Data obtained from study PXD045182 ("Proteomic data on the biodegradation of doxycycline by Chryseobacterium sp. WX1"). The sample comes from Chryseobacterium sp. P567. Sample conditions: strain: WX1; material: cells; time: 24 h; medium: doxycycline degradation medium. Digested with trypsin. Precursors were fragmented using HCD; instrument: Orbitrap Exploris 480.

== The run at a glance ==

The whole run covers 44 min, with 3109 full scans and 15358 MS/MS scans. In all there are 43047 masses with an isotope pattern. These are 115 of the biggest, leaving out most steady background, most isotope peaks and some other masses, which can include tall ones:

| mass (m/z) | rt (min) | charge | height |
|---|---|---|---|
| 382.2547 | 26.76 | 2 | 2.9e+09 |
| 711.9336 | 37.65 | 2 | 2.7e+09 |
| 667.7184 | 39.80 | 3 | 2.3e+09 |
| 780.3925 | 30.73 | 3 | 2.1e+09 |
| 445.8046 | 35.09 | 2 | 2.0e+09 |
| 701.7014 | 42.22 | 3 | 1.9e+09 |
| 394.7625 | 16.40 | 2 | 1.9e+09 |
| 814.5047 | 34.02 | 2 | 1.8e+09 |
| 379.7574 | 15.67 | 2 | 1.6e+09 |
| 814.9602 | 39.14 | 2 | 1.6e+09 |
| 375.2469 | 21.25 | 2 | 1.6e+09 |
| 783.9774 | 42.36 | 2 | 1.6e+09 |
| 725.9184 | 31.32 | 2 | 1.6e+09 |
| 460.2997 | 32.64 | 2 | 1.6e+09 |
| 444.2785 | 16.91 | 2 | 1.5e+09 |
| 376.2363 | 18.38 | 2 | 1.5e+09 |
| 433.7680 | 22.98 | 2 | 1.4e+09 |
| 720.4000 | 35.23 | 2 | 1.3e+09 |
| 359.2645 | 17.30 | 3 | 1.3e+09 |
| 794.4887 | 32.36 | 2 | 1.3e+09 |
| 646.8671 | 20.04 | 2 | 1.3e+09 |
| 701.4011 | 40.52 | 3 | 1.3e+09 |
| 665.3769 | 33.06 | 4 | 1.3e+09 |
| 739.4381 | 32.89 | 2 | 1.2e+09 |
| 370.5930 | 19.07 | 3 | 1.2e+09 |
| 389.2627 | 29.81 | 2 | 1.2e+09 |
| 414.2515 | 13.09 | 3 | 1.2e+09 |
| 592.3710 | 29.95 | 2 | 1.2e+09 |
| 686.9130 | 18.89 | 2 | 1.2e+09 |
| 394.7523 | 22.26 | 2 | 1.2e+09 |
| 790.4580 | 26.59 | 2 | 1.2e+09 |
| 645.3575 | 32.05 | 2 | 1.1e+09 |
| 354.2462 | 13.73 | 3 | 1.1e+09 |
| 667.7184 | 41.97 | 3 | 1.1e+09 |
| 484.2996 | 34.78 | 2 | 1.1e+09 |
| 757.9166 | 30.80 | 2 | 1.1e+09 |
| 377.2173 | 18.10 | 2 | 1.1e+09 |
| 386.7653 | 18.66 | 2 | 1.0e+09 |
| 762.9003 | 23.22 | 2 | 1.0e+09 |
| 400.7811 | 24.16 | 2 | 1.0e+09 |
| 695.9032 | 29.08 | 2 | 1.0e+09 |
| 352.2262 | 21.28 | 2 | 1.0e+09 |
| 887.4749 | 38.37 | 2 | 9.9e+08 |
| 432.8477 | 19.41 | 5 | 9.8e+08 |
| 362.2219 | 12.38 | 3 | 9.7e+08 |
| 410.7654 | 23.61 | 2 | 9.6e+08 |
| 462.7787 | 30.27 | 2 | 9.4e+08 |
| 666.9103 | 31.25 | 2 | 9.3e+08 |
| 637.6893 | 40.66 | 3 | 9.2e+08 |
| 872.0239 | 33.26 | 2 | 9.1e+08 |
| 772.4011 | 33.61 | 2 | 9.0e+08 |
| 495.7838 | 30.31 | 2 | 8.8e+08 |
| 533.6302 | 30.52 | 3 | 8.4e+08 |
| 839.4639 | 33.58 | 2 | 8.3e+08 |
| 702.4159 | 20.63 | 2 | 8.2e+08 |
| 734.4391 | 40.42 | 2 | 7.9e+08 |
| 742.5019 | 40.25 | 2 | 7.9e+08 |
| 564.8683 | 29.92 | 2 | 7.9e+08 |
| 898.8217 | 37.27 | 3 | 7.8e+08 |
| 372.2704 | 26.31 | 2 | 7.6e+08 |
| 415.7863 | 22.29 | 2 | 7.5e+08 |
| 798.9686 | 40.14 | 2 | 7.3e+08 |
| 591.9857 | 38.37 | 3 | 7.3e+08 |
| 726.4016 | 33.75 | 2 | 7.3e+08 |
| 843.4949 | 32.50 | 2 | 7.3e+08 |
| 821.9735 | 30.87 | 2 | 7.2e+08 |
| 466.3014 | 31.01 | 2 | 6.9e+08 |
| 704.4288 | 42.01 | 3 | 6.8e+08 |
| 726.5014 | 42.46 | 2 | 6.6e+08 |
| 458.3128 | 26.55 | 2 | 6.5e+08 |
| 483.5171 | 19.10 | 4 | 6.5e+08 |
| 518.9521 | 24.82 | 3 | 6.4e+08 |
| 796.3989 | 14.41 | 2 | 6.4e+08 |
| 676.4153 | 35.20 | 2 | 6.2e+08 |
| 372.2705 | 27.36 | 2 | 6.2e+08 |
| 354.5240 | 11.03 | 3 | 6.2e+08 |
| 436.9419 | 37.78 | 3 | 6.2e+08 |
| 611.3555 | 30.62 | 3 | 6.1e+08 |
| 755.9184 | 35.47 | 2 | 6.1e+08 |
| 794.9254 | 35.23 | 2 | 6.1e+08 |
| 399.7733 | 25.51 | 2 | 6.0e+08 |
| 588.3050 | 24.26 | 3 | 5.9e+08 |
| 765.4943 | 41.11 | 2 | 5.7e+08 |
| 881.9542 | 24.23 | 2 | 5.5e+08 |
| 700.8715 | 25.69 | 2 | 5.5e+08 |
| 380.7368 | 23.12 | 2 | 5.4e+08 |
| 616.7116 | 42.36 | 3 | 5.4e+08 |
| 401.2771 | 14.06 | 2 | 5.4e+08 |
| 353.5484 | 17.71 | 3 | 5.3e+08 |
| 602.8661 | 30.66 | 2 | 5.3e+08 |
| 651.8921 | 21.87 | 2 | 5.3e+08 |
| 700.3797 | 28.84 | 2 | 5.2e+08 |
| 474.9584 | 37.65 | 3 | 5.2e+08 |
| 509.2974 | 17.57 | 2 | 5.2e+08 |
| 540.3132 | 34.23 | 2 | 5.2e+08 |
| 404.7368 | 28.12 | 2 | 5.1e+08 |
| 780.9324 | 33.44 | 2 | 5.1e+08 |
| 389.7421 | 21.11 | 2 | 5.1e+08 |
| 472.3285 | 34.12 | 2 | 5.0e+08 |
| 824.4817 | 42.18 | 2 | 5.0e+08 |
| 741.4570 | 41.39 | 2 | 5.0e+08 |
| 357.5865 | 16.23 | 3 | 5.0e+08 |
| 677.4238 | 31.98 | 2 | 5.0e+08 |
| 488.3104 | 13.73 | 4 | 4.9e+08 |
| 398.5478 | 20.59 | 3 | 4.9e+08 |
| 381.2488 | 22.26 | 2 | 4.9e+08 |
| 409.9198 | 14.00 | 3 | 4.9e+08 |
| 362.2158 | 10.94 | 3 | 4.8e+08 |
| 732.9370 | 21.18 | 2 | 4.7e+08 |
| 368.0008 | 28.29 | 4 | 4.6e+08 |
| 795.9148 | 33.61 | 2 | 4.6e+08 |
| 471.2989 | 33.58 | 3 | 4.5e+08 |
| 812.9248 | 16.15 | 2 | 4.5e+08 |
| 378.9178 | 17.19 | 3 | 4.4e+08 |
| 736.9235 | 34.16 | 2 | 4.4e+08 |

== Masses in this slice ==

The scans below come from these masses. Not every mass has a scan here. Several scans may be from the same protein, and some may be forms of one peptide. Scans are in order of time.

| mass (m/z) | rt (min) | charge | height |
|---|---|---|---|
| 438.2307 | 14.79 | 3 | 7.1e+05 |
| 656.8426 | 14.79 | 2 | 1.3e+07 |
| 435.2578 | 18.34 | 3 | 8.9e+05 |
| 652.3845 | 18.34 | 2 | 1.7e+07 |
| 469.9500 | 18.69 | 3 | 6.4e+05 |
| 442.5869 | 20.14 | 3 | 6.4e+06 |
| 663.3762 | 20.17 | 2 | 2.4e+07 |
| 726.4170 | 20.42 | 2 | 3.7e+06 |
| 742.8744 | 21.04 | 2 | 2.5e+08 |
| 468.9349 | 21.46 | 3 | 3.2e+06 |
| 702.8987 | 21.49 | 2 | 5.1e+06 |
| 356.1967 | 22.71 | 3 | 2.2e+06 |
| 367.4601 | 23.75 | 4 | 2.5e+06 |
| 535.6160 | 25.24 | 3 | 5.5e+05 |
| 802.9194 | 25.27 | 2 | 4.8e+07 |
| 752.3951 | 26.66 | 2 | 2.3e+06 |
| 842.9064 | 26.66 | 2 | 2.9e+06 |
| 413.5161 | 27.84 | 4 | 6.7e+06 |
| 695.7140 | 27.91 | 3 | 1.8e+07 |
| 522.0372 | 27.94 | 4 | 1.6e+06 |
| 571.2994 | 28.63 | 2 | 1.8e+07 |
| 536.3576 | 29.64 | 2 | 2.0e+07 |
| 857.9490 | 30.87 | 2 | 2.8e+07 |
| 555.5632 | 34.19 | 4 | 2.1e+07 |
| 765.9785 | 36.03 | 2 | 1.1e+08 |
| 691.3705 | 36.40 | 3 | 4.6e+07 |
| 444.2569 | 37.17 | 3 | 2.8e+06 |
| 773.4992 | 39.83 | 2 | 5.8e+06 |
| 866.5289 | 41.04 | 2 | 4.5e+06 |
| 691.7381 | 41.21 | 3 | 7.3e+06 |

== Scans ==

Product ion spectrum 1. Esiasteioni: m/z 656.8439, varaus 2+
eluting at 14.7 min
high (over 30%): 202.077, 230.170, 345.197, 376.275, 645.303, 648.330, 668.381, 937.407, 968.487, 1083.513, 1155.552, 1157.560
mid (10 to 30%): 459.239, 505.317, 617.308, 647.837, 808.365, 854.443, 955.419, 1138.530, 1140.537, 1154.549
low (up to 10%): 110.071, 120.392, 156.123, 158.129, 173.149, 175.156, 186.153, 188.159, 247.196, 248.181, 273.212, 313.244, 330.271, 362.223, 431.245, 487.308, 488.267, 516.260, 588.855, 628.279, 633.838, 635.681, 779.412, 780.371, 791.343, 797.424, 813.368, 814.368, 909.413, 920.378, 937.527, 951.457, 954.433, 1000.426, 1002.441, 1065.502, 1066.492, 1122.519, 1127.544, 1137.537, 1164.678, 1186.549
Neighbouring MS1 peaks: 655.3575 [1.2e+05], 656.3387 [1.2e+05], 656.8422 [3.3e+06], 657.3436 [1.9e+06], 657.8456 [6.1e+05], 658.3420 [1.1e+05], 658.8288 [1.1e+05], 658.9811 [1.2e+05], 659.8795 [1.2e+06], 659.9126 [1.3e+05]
Possible sequences: {"(+229.16)-DNGEYEK(+229.16)": 0.99}
Annotation: 230.170 [intact tag], 345.197 [b1], 376.275 [y1], 431.245 [a2], 459.239 [b2], 487.308 [y2-H2O], 488.267 [a3], 505.317 [y2], 516.260 [b3], 617.308 [a4], 628.279 [b4-NH3], 645.303 [b4], 647.837 [precursor-H2O++], 648.330 [precursor-NH3++], 668.381 [y3], 779.412 [y4-H2O], 780.371 [a5], 791.343 [b5-NH3], 797.424 [y4], 808.365 [b5], 854.443 [y5], 909.413 [a6], 920.378 [b6-NH3], 937.407 [b6], 951.457 [y6-NH3], 968.487 [y6]

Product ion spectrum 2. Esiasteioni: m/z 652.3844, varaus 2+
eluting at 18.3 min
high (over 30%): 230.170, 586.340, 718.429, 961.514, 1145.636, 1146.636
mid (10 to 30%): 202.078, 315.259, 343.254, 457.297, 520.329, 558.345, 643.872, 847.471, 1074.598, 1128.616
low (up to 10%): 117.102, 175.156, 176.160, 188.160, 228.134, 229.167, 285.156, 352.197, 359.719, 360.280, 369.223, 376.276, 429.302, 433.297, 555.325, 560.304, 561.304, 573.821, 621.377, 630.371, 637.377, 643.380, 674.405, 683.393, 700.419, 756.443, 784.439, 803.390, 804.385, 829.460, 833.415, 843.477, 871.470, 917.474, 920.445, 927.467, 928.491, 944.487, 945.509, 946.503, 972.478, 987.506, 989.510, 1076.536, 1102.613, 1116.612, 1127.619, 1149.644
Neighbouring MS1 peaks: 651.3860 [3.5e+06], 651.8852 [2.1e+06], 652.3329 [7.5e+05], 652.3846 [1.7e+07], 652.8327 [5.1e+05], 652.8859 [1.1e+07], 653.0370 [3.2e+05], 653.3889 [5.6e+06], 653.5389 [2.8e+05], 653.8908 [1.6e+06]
Possible sequences: {"(+229.16)-LNEPTSGK(+229.16)": 0.99}
Annotation: 230.170 [intact tag], 315.259 [a1], 343.254 [b1], 359.719 [y5++], 376.276 [y1], 429.302 [a2], 433.297 [y2], 457.297 [b2], 520.329 [y3], 558.345 [a3], 586.340 [b3], 621.377 [y4], 643.380 [precursor-H2O++], 643.872 [precursor-NH3++], 683.393 [b4], 700.419 [y5-H2O], 718.429 [y5], 756.443 [a5], 784.439 [b5], 829.460 [y6-H2O], 843.477 [a6], 847.471 [y6], 871.470 [b6], 928.491 [b7], 944.487 [y7-NH3], 961.514 [y7]

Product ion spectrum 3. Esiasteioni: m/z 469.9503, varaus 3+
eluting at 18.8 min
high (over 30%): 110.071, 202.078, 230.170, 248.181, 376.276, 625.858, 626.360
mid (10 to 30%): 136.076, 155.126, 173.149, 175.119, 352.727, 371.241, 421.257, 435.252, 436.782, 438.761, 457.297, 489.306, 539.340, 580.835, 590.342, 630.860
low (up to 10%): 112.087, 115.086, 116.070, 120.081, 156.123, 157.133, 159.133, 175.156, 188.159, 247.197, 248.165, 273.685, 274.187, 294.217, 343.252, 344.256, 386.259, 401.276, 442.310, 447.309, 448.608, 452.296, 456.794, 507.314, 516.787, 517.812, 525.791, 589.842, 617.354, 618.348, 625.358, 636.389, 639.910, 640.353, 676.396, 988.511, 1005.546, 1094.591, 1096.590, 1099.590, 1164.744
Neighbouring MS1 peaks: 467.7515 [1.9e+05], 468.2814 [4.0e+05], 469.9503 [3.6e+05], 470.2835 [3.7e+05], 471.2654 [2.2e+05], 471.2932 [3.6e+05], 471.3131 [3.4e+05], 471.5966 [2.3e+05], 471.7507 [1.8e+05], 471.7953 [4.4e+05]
Possible sequences: unidentified

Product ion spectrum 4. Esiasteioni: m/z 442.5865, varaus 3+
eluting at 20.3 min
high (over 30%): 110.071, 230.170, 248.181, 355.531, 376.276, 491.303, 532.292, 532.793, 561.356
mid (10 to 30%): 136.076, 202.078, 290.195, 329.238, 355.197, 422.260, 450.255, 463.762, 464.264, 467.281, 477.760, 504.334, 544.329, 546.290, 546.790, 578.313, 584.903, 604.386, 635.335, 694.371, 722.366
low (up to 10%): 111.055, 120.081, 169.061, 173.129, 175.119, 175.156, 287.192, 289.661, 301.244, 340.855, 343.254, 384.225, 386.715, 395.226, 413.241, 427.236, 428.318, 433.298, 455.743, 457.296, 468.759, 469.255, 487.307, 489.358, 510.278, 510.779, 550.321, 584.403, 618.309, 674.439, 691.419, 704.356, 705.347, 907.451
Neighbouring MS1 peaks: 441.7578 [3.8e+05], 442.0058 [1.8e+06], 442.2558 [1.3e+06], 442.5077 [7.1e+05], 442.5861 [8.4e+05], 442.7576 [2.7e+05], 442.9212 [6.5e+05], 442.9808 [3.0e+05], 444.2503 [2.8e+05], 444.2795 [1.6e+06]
Possible sequences: {"(+229.16)-GYQGSLDK(+229.16)": 0.99}
Annotation: 136.076 [immonium Y], 230.170 [intact tag], 287.192 [b1], 376.276 [y1], 422.260 [a2], 450.255 [b2], 491.303 [y2], 550.321 [a3], 578.313 [b3], 604.386 [y3], 618.309 [b4-NH3], 635.335 [b4], 691.419 [y4], 694.371 [a5], 704.356 [b5-H2O], 705.347 [b5-NH3], 722.366 [b5]

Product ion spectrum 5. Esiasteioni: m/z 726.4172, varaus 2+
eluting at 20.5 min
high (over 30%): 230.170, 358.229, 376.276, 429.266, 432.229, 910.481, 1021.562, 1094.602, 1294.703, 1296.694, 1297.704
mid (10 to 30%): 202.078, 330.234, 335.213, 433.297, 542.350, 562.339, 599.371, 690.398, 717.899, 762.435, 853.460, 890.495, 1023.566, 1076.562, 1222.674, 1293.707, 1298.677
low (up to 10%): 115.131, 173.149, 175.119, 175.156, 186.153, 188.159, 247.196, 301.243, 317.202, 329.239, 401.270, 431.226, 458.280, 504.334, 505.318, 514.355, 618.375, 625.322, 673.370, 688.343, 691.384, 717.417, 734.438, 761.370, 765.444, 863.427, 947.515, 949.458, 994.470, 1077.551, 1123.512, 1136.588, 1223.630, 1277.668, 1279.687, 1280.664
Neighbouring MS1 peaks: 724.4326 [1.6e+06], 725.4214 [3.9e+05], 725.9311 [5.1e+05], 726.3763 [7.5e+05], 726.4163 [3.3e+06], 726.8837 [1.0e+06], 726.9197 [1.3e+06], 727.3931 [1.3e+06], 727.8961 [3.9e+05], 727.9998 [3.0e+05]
Possible sequences: {"(+229.16)-QALGYQGEK(+229.16)": 0.99}
Annotation: 230.170 [intact tag], 330.234 [a1], 358.229 [b1], 376.276 [y1], 401.270 [a2], 429.266 [b2], 505.318 [y2], 514.355 [a3], 542.350 [b3], 562.339 [y3], 599.371 [b4], 673.370 [y4-NH3], 690.398 [y4], 717.417 [precursor-H2O++], 717.899 [precursor-NH3++], 734.438 [a5], 762.435 [b5], 853.460 [y5], 890.495 [b6], 910.481 [y6], 947.515 [b7], 1023.566 [y7], 1076.562 [b8], 1094.602 [y8]

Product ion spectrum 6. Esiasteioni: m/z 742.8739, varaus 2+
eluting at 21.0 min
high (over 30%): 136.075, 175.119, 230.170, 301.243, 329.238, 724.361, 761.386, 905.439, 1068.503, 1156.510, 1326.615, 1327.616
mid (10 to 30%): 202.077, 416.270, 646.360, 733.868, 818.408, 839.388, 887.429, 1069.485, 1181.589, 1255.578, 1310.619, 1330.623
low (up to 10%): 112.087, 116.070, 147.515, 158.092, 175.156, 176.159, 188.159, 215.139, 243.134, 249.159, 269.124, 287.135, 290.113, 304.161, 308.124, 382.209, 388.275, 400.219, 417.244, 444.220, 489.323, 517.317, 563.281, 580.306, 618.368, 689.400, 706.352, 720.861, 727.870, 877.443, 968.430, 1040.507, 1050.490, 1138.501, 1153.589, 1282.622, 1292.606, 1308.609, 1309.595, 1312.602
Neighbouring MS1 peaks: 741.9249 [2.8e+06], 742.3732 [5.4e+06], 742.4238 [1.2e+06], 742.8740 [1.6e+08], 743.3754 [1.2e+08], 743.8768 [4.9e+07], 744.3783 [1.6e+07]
Possible sequences: {"(+229.16)-VSTEDGSYLER": 0.99}
Annotation: 112.087 [immonium R-NH3], 136.075 [immonium Y], 158.092 [y1-NH3], 175.119 [y1], 215.139 [int LE-CO], 230.170 [intact tag], 243.134 [int LE], 287.135 [y2-NH3], 290.113 [int GSY-H2O], 301.243 [a1], 304.161 [y2], 308.124 [int GSY], 329.238 [b1], 388.275 [a2], 400.219 [y3-NH3], 416.270 [b2], 417.244 [y3], 489.323 [a3], 517.317 [b3], 563.281 [y4-NH3], 580.306 [y4], 618.368 [a4], 646.360 [b4], 706.352 [y6-H2O], 724.361 [y6], 733.868 [precursor-H2O++], 761.386 [b5], 818.408 [b6], 839.388 [y7], 877.443 [a7], 887.429 [b7-H2O], 905.439 [b7], 968.430 [y8], 1040.507 [a8], 1050.490 [b8-H2O], 1068.503 [b8], 1069.485 [y9], 1138.501 [y10-H2O], 1153.589 [a9], 1156.510 [y10], 1181.589 [b9], 1310.619 [b10]

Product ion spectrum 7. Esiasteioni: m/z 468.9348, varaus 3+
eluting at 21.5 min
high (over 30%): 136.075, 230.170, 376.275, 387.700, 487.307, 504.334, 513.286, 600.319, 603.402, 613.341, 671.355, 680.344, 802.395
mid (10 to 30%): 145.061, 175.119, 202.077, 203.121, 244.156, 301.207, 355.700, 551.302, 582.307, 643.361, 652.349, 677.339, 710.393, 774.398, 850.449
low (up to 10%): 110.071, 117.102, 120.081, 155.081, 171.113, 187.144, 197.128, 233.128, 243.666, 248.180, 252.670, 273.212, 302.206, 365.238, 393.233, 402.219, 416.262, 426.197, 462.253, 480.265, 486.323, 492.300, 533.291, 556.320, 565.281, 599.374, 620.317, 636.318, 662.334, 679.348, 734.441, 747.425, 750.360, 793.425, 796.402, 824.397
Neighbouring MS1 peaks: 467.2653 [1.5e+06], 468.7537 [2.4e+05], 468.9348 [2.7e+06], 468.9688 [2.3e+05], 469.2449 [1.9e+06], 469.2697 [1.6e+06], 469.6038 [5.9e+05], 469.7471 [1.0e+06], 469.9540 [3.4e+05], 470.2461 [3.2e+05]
Possible sequences: {"(+229.16)-APN(+0.98)SAMVQK(+229.16)": 0.98}
Annotation: 230.170 [intact tag], 244.156 [y2-NH3++], 252.670 [y2++], 273.212 [a1], 301.207 [b1], 302.206 [y3++], 376.275 [y1], 486.323 [y2-H2O], 487.307 [y2-NH3], 504.334 [y2], 513.286 [b3], 582.307 [b4-H2O], 600.319 [b4], 603.402 [y3], 643.361 [a5], 671.355 [b5], 734.441 [y4], 774.398 [a6], 802.395 [b6]

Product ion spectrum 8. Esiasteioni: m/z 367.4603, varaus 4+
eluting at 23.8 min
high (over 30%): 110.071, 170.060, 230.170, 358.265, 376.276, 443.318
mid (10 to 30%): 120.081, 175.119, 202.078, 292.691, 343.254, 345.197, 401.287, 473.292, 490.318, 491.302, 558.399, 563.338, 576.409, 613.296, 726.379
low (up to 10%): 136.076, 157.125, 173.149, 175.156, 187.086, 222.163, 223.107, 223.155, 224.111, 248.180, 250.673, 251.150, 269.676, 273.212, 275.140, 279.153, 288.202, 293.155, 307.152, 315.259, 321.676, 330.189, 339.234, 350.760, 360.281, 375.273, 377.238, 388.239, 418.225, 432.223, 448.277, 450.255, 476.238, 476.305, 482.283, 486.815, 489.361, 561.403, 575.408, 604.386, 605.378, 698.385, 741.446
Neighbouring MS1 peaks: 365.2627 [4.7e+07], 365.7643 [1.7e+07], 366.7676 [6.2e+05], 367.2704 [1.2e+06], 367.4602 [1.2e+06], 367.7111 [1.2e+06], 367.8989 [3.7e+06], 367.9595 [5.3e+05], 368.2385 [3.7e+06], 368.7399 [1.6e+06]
Possible sequences: {"(+229.16)-DMHIHLDK(+229.16)": 0.99}
Annotation: 110.071 [immonium H], 230.170 [intact tag], 307.152 [b3++], 345.197 [b1], 358.265 [y1-H2O], 376.276 [y1], 432.223 [b5++], 473.292 [y2-H2O], 476.238 [b2], 491.302 [y2], 604.386 [y3], 613.296 [b3], 698.385 [a4], 726.379 [b4], 741.446 [y4]

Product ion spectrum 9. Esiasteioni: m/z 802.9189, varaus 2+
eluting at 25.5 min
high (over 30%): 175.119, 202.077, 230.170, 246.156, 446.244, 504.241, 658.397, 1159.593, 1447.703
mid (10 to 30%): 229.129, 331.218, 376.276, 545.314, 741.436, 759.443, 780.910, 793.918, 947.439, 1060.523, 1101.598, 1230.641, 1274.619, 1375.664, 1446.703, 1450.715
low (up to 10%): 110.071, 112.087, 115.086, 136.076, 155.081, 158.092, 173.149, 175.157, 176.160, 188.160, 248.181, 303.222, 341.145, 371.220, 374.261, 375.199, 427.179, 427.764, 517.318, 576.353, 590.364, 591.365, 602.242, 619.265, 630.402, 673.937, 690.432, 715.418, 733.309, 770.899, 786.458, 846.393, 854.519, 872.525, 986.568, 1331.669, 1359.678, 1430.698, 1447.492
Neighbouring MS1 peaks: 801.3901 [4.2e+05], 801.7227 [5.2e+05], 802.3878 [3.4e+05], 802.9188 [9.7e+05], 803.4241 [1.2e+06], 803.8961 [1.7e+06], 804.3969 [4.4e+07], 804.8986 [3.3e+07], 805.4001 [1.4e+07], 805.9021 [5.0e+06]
Possible sequences: {"(+229.16)-TDVITINDEEAR": 0.99}
Annotation: 112.087 [immonium R-NH3], 158.092 [y1-NH3], 175.119 [y1], 229.129 [y2-NH3], 230.170 [intact tag], 246.156 [y2], 303.222 [a1], 331.218 [b1], 375.199 [y3], 446.244 [b2], 504.241 [y4], 517.318 [a3], 545.314 [b3], 602.242 [y5-NH3], 619.265 [y5], 630.402 [a4], 658.397 [b4], 733.309 [y6], 741.436 [b5-H2O], 759.443 [b5], 793.918 [precursor-H2O++], 846.393 [y7], 854.519 [b6-H2O], 872.525 [b6], 947.439 [y8], 986.568 [b7], 1060.523 [y9], 1101.598 [b8], 1159.593 [y10], 1230.641 [b9], 1274.619 [y11], 1359.678 [b10]

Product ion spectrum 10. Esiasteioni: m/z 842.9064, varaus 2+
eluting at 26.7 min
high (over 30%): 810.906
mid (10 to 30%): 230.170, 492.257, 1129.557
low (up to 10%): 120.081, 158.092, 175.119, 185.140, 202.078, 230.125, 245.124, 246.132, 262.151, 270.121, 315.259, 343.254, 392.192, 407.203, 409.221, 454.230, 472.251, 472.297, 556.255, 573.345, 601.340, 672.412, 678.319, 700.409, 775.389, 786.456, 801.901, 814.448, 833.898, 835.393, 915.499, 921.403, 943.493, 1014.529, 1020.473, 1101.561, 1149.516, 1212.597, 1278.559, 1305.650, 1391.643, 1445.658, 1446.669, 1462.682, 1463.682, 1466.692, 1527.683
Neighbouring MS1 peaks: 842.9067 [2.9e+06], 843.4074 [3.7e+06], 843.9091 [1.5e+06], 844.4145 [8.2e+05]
Possible sequences: {"(+229.16)-IEEVNEADM(+15.99)FSR": 0.99}
Annotation: 120.081 [immonium F], 158.092 [y1-NH3], 175.119 [y1], 230.170 [intact tag], 245.124 [y2-NH3], 262.151 [y2], 315.259 [a1], 343.254 [b1], 392.192 [y3-NH3], 409.221 [y3], 472.297 [b2], 492.257 [y4-CH4SO], 556.255 [y4], 573.345 [a3], 601.340 [b3], 672.412 [a4], 678.319 [y6-CH4SO], 700.409 [b4], 786.456 [a5], 810.906 [precursor-CH4SO++], 814.448 [b5], 833.898 [precursor-H2O++], 915.499 [a6], 921.403 [y8-CH4SO], 943.493 [b6], 1014.529 [b7], 1020.473 [y9-CH4SO], 1101.561 [a8], 1129.557 [b8], 1149.516 [y10-CH4SO], 1212.597 [b9-CH4SO], 1278.559 [y11-CH4SO]

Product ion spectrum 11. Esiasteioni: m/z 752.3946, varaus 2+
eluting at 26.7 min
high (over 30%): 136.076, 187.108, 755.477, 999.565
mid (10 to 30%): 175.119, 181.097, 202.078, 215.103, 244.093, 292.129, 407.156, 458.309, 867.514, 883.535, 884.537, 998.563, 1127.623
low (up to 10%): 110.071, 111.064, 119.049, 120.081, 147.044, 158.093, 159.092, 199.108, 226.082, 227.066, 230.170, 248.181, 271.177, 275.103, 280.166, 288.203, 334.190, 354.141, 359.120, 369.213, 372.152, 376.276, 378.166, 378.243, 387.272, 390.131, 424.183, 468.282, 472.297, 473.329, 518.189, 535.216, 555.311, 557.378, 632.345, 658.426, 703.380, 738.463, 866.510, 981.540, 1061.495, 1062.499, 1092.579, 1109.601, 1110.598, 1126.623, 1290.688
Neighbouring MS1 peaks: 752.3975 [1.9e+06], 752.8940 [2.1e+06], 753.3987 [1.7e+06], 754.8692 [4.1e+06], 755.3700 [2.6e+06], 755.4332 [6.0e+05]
Possible sequences: {"DVYQDQPTVAVLR": 0.99}
Annotation: 136.076 [immonium Y], 158.093 [y1-NH3], 175.119 [y1], 181.097 [int PT-H2O], 187.108 [a2], 199.108 [int PT], 215.103 [b2], 244.093 [int QD], 271.177 [y2-NH3], 288.203 [y2], 292.129 [int YQ], 369.213 [int PTVA], 372.152 [int QDQ], 378.166 [b3], 378.243 [y7++], 387.272 [y3], 407.156 [int YQD], 458.309 [y4], 468.282 [int PTVAV], 535.216 [int YQDQ], 557.378 [y5], 658.426 [y6], 755.477 [y7], 866.510 [y8-NH3], 883.535 [y8], 981.540 [y9-NH3], 998.563 [y9], 1109.601 [y10-NH3], 1126.623 [y10]

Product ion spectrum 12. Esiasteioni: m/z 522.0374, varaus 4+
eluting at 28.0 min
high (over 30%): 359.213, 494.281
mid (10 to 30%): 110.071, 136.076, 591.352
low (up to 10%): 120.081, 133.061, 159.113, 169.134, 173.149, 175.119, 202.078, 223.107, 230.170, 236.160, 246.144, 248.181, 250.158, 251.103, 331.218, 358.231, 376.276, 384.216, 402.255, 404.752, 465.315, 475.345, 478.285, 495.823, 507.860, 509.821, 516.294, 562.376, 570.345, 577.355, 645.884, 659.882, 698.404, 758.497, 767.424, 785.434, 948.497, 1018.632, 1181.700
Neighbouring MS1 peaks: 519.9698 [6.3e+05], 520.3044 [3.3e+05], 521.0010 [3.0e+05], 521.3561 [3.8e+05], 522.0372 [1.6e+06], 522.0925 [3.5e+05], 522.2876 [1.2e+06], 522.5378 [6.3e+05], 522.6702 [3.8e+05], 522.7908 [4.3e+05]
Possible sequences: {"(+229.16)-ATPAQSYYSEPVSVK(+229.16)": 0.98}
Annotation: 136.076 [immonium Y], 230.170 [intact tag], 376.276 [y1], 402.255 [b2], 475.345 [y2], 562.376 [y3], 570.345 [b4], 698.404 [b5], 758.497 [y5], 767.424 [b6-H2O], 785.434 [b6], 948.497 [b7]

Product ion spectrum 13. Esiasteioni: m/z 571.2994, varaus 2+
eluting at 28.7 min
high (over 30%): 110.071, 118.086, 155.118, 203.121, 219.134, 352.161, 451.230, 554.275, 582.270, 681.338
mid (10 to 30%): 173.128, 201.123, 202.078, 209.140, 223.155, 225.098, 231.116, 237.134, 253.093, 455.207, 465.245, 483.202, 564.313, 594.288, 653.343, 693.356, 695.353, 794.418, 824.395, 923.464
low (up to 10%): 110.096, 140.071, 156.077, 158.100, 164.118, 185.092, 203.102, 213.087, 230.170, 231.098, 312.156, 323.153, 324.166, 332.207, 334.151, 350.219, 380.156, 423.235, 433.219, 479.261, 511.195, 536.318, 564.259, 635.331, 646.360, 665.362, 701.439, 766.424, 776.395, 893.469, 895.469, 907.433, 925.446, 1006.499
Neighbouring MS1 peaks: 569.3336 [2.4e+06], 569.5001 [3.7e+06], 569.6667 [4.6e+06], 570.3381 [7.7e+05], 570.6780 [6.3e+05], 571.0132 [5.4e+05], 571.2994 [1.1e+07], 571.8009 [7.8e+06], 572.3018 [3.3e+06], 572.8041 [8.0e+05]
Possible sequences: {"VMVDHVLETV": 0.99}
Annotation: 110.071 [immonium H], 118.086 [y1], 201.123 [y2-H2O], 203.102 [int ET-CO], 203.121 [a2], 209.140 [int HV-CO], 213.087 [int ET-H2O], 219.134 [y2], 225.098 [int DH-CO], 231.098 [int ET], 231.116 [b2], 237.134 [int HV], 253.093 [int DH], 350.219 [int HVL], 352.161 [int VDH], 451.230 [int VDHV], 465.245 [int DHVL], 479.261 [int HVLE], 483.202 [int MVDH], 554.275 [a5], 564.259 [b5-H2O], 582.270 [b5], 653.343 [a6], 681.338 [b6], 766.424 [a7], 794.418 [b7], 893.469 [y8-H2O], 895.469 [a8], 923.464 [b8], 1006.499 [b9-H2O]

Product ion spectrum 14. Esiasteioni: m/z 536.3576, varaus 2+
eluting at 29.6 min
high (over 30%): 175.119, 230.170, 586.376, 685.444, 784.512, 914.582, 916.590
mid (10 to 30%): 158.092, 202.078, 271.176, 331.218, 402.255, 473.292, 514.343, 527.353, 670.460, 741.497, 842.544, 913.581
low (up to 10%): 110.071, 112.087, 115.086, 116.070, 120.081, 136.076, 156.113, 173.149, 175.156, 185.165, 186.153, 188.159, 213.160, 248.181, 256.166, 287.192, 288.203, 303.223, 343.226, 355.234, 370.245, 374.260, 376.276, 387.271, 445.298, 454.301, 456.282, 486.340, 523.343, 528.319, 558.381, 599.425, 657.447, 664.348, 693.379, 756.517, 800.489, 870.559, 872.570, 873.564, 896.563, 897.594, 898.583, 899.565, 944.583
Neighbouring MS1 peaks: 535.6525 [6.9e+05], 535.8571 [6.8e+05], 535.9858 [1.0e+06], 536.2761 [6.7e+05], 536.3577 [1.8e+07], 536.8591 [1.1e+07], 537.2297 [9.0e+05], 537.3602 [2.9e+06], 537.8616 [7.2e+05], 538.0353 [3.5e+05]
Possible sequences: {"(+229.16)-TAALVVIR": 0.99}
Annotation: 112.087 [immonium R-NH3], 158.092 [y1-NH3], 175.119 [y1], 185.165 [int LV-CO], 213.160 [int LV], 230.170 [intact tag], 256.166 [int AAL], 271.176 [y2-NH3], 288.203 [y2], 303.223 [a1], 331.218 [b1], 355.234 [int AALV], 370.245 [y3-NH3], 374.260 [a2], 387.271 [y3], 402.255 [b2], 445.298 [a3], 473.292 [b3], 486.340 [y4], 527.353 [precursor-H2O++], 558.381 [a4], 586.376 [b4], 599.425 [y5], 657.447 [a5], 670.460 [y6], 685.444 [b5], 741.497 [y7], 756.517 [a6], 784.512 [b6], 897.594 [b7]

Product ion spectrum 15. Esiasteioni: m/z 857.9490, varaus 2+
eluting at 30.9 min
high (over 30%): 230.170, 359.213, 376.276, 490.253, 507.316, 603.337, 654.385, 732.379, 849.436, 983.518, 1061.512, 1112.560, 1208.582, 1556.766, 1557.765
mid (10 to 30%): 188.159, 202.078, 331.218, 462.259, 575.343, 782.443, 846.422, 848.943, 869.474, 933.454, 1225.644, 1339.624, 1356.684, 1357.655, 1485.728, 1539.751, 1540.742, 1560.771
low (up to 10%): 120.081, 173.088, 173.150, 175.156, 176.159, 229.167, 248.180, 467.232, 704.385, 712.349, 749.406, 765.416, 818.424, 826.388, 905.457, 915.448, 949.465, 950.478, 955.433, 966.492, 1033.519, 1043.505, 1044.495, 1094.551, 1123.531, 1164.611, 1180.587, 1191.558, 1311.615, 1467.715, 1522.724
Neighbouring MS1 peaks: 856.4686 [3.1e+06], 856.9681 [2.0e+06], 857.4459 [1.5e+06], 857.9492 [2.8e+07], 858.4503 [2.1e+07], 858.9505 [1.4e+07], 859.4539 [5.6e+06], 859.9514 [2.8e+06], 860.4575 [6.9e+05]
Possible sequences: {"(+229.16)-EMIENSQFMK(+229.16)": 0.99}
Annotation: 120.081 [immonium F], 230.170 [intact tag], 331.218 [a1], 359.213 [b1], 376.276 [y1], 462.259 [a2], 490.253 [b2], 507.316 [y2], 575.343 [a3], 603.337 [b3], 654.385 [y3], 704.385 [a4], 732.379 [b4], 765.416 [y4-NH3], 782.443 [y4], 818.424 [a5], 846.422 [b5], 848.943 [precursor-H2O++], 849.436 [precursor-NH3++], 869.474 [y5], 905.457 [a6], 915.448 [b6-H2O], 933.454 [b6], 966.492 [y6-NH3], 983.518 [y6], 1033.519 [a7], 1043.505 [b7-H2O], 1044.495 [b7-NH3], 1061.512 [b7], 1094.551 [y7-H2O], 1112.560 [y7], 1180.587 [a8], 1191.558 [b8-NH3], 1208.582 [b8], 1225.644 [y8], 1339.624 [b9], 1356.684 [y9]

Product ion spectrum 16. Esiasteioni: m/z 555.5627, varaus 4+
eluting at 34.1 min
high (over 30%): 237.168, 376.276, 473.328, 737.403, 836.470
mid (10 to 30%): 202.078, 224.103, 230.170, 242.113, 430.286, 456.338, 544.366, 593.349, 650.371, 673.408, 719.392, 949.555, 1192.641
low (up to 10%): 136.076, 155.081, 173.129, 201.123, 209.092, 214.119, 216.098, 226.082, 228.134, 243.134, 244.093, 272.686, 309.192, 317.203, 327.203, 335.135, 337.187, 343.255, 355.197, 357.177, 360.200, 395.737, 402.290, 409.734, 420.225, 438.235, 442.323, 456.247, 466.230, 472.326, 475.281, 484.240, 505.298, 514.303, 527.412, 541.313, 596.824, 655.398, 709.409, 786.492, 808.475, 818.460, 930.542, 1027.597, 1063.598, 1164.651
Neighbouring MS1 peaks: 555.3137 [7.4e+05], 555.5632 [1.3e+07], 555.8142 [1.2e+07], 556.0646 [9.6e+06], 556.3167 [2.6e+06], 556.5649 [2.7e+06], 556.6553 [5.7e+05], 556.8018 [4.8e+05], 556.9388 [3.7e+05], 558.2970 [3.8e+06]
Possible sequences: {"(+229.16)-SIYGSVINEPGSLEAPK(+229.16)": 0.99}
Annotation: 136.076 [immonium Y], 155.081 [int PG], 173.129 [int SL-CO], 201.123 [int SL], 216.098 [int NE-CO], 224.103 [int PGS-H2O], 226.082 [int NE-H2O], 228.134 [int IN], 230.170 [intact tag], 237.168 [y2++], 242.113 [int PGS], 243.134 [int LE], 244.093 [int NE], 272.686 [y3++], 317.203 [b1], 327.203 [int VIN], 355.197 [int PGSL], 357.177 [int INE], 376.276 [y1], 402.290 [a2], 430.286 [b2], 456.247 [int VINE], 473.328 [y2], 484.240 [int PGSLE], 505.298 [y8-H2O++], 514.303 [y8++], 544.366 [y3], 593.349 [b3], 650.371 [b4], 655.398 [y4-H2O], 673.408 [y4], 709.409 [a5], 719.392 [b5-H2O], 737.403 [b5], 786.492 [y5], 808.475 [a6], 818.460 [b6-H2O], 836.470 [b6], 930.542 [y7], 949.555 [b7], 1027.597 [y8], 1063.598 [b8], 1164.651 [a9], 1192.641 [b9]

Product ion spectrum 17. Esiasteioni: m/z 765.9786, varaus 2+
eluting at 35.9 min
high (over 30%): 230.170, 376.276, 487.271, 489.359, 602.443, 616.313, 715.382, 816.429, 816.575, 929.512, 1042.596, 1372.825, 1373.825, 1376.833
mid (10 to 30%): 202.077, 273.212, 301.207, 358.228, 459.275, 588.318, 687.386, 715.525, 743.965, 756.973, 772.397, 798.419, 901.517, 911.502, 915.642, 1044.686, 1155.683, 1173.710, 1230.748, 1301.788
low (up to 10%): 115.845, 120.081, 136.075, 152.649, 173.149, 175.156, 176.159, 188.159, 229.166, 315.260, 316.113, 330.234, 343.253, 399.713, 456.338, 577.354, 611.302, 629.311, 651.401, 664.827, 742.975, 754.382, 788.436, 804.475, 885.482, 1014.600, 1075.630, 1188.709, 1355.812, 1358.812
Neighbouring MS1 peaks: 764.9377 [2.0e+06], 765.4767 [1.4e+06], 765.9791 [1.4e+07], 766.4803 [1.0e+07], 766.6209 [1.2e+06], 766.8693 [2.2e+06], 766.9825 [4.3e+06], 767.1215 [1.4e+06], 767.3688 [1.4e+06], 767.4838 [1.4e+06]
Possible sequences: {"(+229.16)-AGEEVTIILK(+229.16)": 0.99}
Annotation: 230.170 [intact tag], 273.212 [a1], 301.207 [b1], 316.113 [int GEE], 330.234 [a2], 358.228 [b2], 376.276 [y1], 459.275 [a3], 487.271 [b3], 489.359 [y2], 588.318 [a4], 602.443 [y3], 616.313 [b4], 687.386 [a5], 715.382 [b5], 715.525 [y4], 756.973 [precursor-H2O++], 788.436 [a6], 798.419 [b6-H2O], 816.429 [b6], 816.575 [y5], 901.517 [a7], 911.502 [b7-H2O], 915.642 [y6], 929.512 [b7], 1014.600 [a8], 1042.596 [b8], 1044.686 [y7], 1155.683 [b9], 1230.748 [y9]

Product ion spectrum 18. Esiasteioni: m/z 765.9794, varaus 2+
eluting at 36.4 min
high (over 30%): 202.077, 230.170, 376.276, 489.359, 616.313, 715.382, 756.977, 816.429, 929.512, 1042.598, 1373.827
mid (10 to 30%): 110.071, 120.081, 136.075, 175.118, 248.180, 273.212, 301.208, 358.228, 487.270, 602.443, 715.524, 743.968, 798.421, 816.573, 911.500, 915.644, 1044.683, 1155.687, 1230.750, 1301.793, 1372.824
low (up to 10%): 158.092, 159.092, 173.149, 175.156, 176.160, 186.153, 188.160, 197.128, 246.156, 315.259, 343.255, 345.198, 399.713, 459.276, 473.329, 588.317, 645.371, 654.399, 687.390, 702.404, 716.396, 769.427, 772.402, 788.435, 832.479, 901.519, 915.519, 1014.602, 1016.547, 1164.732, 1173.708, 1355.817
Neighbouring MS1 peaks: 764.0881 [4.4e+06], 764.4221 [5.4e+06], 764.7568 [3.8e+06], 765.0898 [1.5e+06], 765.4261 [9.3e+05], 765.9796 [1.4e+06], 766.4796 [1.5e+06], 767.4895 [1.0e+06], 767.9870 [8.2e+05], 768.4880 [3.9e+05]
The same precursor as scan 17. Recurring here: scan 17's y1, y2, y3, y4, y5, y6, y7 and y9.
Possible sequences: {"(+229.16)-AGEEVTIILK(+229.16)": 0.99}
Annotation: 230.170 [intact tag], 273.212 [a1], 301.208 [b1], 358.228 [b2], 376.276 [y1], 459.276 [a3], 487.270 [b3], 489.359 [y2], 588.317 [a4], 602.443 [y3], 616.313 [b4], 687.390 [a5], 715.382 [b5], 715.524 [y4], 756.977 [precursor-H2O++], 788.435 [a6], 798.421 [b6-H2O], 816.429 [b6], 816.573 [y5], 901.519 [a7], 911.500 [b7-H2O], 915.644 [y6], 929.512 [b7], 1014.602 [a8], 1042.598 [b8], 1044.683 [y7], 1155.687 [b9], 1230.750 [y9]

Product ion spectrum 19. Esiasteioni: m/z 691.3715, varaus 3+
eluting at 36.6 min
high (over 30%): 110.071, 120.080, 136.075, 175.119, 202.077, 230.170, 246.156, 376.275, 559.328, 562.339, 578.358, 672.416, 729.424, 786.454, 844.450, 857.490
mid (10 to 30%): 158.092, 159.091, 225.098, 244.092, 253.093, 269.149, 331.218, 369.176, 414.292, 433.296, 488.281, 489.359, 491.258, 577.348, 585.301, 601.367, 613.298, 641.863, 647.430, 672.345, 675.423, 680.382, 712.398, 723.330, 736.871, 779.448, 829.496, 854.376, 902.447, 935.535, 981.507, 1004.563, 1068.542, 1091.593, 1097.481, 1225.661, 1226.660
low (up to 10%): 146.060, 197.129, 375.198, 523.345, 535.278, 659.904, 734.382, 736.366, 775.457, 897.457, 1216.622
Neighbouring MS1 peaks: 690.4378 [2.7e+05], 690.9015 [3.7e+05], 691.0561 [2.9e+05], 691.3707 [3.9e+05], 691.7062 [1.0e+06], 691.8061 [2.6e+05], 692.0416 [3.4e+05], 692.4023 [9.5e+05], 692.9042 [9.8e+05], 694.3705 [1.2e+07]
Possible sequences: {"(+229.16)-TLDLNAFSHDQILEAR": 0.99}
Annotation: 110.071 [immonium H], 120.080 [immonium F], 158.092 [y1-NH3], 175.119 [y1], 225.098 [int SH], 230.170 [intact tag], 244.092 [int DQ], 246.156 [y2], 253.093 [int HD], 331.218 [b1], 375.198 [y3], 488.281 [y4], 491.258 [y8++], 559.328 [b3], 601.367 [y5], 672.345 [b10++], 672.416 [b4], 712.398 [y6-NH3], 729.424 [y6], 736.366 [b11++], 736.871 [b11++ 13C], 786.454 [b5], 829.496 [a6], 844.450 [y7], 857.490 [b6], 981.507 [y8], 1004.563 [b7], 1068.542 [y9], 1091.593 [b8]

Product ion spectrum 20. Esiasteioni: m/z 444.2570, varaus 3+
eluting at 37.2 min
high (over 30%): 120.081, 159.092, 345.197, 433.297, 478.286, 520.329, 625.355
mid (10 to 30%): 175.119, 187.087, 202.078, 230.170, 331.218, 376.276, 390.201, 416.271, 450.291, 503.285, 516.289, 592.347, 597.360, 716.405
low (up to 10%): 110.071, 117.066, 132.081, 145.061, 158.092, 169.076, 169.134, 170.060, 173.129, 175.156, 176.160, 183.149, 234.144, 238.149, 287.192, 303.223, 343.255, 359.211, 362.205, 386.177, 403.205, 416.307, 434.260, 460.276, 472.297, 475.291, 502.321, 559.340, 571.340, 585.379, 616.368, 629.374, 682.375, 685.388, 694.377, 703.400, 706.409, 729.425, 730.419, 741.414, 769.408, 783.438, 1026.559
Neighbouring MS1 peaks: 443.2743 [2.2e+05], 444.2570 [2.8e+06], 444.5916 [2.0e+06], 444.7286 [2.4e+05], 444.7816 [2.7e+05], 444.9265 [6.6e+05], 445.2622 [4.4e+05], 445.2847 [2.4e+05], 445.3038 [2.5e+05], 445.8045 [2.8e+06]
Possible sequences: {"(+229.16)-TFFWSGK(+229.16)": 0.90}
Annotation: 117.066 [int SG-CO], 120.081 [immonium F], 145.061 [int SG], 159.092 [immonium W], 230.170 [intact tag], 303.223 [a1], 331.218 [b1], 345.197 [y4-NH3++], 376.276 [y1], 416.271 [y2-NH3], 433.297 [y2], 450.291 [a2], 460.276 [b2-H2O], 478.286 [b2], 502.321 [y3-H2O], 520.329 [y3], 597.360 [a3], 625.355 [b3], 706.409 [y4]

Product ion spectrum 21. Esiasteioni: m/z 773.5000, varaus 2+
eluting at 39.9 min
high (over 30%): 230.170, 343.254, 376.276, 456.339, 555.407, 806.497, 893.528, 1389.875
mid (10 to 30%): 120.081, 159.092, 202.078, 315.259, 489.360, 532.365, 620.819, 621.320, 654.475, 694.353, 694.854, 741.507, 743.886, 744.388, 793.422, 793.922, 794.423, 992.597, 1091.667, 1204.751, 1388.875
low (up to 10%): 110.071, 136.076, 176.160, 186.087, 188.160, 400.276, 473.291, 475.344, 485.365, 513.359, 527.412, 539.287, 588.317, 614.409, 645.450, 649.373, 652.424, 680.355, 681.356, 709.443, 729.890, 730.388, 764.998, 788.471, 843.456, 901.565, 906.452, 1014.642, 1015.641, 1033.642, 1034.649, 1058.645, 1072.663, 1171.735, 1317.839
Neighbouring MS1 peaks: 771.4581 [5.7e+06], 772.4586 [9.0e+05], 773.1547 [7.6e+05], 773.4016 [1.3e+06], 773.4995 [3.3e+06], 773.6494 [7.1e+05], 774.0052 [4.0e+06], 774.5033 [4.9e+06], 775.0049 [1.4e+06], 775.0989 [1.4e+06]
Possible sequences: {"(+229.16)-IGITSSILGVK(+229.16)": 0.99}
Annotation: 230.170 [intact tag], 315.259 [a1], 343.254 [b1], 376.276 [y1], 400.276 [b2], 475.344 [y2], 485.365 [a3], 513.359 [b3], 532.365 [y3], 614.409 [b4], 645.450 [y4], 741.507 [y5-NH3], 788.471 [b6], 1014.642 [b8], 1015.641 [y8-H2O], 1033.642 [y8]

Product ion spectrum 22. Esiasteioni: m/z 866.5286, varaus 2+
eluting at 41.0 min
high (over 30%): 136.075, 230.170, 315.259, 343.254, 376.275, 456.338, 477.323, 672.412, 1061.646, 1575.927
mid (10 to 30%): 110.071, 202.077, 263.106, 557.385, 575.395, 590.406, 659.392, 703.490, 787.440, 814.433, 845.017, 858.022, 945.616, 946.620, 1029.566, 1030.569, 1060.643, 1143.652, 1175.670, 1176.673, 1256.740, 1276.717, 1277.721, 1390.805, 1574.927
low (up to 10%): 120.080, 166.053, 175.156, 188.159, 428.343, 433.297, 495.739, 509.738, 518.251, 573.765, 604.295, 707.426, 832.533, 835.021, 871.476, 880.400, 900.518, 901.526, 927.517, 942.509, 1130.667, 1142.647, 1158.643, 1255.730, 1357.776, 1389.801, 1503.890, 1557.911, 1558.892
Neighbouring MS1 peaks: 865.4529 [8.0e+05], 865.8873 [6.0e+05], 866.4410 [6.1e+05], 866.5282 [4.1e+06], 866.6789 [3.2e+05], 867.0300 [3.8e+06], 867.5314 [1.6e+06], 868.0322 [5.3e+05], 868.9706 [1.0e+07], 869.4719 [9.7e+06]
Possible sequences: {"(+229.16)-ILTN(+0.98)DIEILTK(+229.16)": 0.99}
Annotation: 230.170 [intact tag], 315.259 [a1], 343.254 [b1], 376.275 [y1], 428.343 [a2], 456.338 [b2], 477.323 [y2], 557.385 [b3], 590.406 [y3], 672.412 [b4], 703.490 [y4], 787.440 [b5], 832.533 [y5], 858.022 [precursor-NH3++], 900.518 [b6], 901.526 [b6 13C], 945.616 [y6], 946.620 [y6 13C], 1029.566 [b7], 1030.569 [b7 13C], 1060.643 [y7], 1142.647 [b8], 1158.643 [y8-NH3], 1175.670 [y8], 1255.730 [b9], 1276.717 [y9], 1389.801 [y10]

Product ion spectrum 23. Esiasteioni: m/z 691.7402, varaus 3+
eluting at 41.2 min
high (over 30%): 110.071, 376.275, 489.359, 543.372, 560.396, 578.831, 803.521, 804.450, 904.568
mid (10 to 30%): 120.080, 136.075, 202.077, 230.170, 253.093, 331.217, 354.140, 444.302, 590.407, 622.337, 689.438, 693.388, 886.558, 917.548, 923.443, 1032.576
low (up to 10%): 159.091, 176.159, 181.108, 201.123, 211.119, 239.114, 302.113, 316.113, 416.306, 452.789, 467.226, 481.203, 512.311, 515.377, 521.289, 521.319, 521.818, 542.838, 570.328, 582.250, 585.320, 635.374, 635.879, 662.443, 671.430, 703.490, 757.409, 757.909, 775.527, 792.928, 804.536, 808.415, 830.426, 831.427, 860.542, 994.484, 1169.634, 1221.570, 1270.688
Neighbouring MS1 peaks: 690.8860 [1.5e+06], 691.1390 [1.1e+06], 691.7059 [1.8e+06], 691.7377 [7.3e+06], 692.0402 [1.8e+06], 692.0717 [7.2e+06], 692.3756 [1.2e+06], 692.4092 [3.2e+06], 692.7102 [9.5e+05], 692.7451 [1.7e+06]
Possible sequences: {"(+229.16)-TIVFITHDLDEAIK(+229.16)": 0.99}
Annotation: 110.071 [immonium H], 120.080 [immonium F], 211.119 [int TH-CO], 230.170 [intact tag], 239.114 [int TH], 253.093 [int HD], 316.113 [int DEA], 331.217 [b1], 354.140 [int THD], 376.275 [y1], 416.306 [a2], 444.302 [b2], 467.226 [int ITHD], 481.203 [int HDLD], 489.359 [y2], 512.311 [b7-H2O++], 515.377 [a3], 521.319 [b7++], 521.818 [b7++ 13C], 543.372 [b3], 560.396 [y3], 578.831 [b8++], 585.320 [y8++], 635.374 [b9++], 635.879 [b9++ 13C], 671.430 [y4-H2O], 689.438 [y4], 757.409 [b11++], 757.909 [b11++ 13C], 775.527 [a5], 792.928 [b12++], 803.521 [b5], 886.558 [b6-H2O], 904.568 [b6], 917.548 [y6], 1032.576 [y7], 1169.634 [y8], 1270.688 [y9]

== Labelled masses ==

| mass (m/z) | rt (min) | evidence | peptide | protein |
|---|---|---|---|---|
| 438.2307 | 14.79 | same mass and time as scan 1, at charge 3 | (+229.16)-DNGEYEK(+229.16) | Protein BatD (A0A411DIY3) |
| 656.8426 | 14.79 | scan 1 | (+229.16)-DNGEYEK(+229.16) | Protein BatD (A0A411DIY3) |
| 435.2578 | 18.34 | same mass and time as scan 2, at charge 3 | (+229.16)-LNEPTSGK(+229.16) | Glycine betaine/L-proline ABC transporter ATP-binding protein (A0A4U8VTH5) |
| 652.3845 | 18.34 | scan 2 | (+229.16)-LNEPTSGK(+229.16) | Glycine betaine/L-proline ABC transporter ATP-binding protein (A0A4U8VTH5) |
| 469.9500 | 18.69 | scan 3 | unknown | - |
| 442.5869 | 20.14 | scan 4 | (+229.16)-GYQGSLDK(+229.16) | T9SS type A sorting domain-containing protein (A0A411DLX3) |
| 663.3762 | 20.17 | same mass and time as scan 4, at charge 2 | (+229.16)-GYQGSLDK(+229.16) | T9SS type A sorting domain-containing protein (A0A411DLX3) |
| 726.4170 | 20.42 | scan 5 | (+229.16)-QALGYQGEK(+229.16) | Branched-chain-amino-acid aminotransferase (A0A411DT64) |
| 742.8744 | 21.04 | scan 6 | (+229.16)-VSTEDGSYLER | efp |
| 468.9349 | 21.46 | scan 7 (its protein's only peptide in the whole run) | (+229.16)-APN(+0.98)SAMVQK(+229.16) | gldJ (rests on one peptide) |
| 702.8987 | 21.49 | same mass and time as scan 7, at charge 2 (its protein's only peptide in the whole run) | (+229.16)-APN(+0.98)SAMVQK(+229.16) | gldJ (rests on one peptide) |
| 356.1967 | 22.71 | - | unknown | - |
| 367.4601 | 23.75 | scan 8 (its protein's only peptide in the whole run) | (+229.16)-DMHIHLDK(+229.16) | Deaminase (A0AAD1DW80) (rests on one peptide) |
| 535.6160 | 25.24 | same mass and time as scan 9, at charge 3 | (+229.16)-TDVITINDEEAR | Sugar kinase (A0A411DQR2) |
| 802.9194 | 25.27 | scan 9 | (+229.16)-TDVITINDEEAR | Sugar kinase (A0A411DQR2) |
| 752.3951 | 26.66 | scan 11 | DVYQDQPTVAVLR | Protein BatD (A0A411DIY3) |
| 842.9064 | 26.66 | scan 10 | (+229.16)-IEEVNEADM(+15.99)FSR | Sugar kinase (A0A411DQR2) |
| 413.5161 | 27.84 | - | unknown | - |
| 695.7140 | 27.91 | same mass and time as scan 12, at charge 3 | (+229.16)-ATPAQSYYSEPVSVK(+229.16) | Branched-chain-amino-acid aminotransferase (A0A411DT64) |
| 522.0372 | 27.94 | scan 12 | (+229.16)-ATPAQSYYSEPVSVK(+229.16) | Branched-chain-amino-acid aminotransferase (A0A411DT64) |
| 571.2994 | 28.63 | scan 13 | VMVDHVLETV | Branched-chain-amino-acid aminotransferase (A0A411DT64) |
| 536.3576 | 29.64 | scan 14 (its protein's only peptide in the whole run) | (+229.16)-TAALVVIR | Class C beta-lactamase-related serine hydrolase (A0A411DRH8) (rests on one peptide) |
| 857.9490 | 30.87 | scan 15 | (+229.16)-EMIENSQFMK(+229.16) | efp |
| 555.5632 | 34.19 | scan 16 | (+229.16)-SIYGSVINEPGSLEAPK(+229.16) | T9SS type A sorting domain-containing protein (A0A411DLX3) |
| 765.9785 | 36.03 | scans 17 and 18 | (+229.16)-AGEEVTIILK(+229.16) | efp |
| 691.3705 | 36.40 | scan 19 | (+229.16)-TLDLNAFSHDQILEAR | Protein BatD (A0A411DIY3) |
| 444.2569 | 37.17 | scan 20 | (+229.16)-TFFWSGK(+229.16) | Sugar kinase (A0A411DQR2) |
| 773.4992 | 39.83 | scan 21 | (+229.16)-IGITSSILGVK(+229.16) | Sugar kinase (A0A411DQR2) |
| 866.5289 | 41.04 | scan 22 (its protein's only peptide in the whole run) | (+229.16)-ILTN(+0.98)DIEILTK(+229.16) | OsmC family peroxiredoxin (A0AAD0YZC0) (rests on one peptide) |
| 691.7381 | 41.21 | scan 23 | (+229.16)-TIVFITHDLDEAIK(+229.16) | Glycine betaine/L-proline ABC transporter ATP-binding protein (A0A4U8VTH5) |

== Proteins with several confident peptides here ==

- Scans 1, 11 and 19: 3 peptides of Protein BatD (EU348_03840, A0A411DIY3, Chryseobacterium indologenes). These scans cover residues 153-165, 375-390 and 496-502 of its 579 residues.
- Scans 2 and 23: 2 peptides of Glycine betaine/L-proline ABC transporter ATP-binding protein (EG352_20310, A0A4U8VTH5, Chryseobacterium indologenes). These scans cover residues 84-91 and 224-237 of its 416 residues.
- Scans 4 and 16: 2 peptides of T9SS type A sorting domain-containing protein (EU348_09295, A0A411DLX3, Chryseobacterium indologenes). These scans cover residues 37-44 and 54-70 of its 600 residues.
- Scans 5, 12 and 13: 3 peptides of Branched-chain-amino-acid aminotransferase (EU348_21215, A0A411DT64, Chryseobacterium indologenes). These scans cover residues 158-172, 303-311 and 347-356 of its 356 residues.
- Scans 6, 15, 17 and 18: 3 peptides of Elongation factor P (efp, A0A411DJN7, Chryseobacterium indologenes). These scans cover residues 96-115 and 175-185 of its 188 residues.
- Scans 9, 10, 20 and 21: 4 peptides of Sugar kinase (EU348_16525, A0A411DQR2, Chryseobacterium indologenes). These scans cover residues 32-42, 79-85, 167-178 and 281-292 of its 307 residues.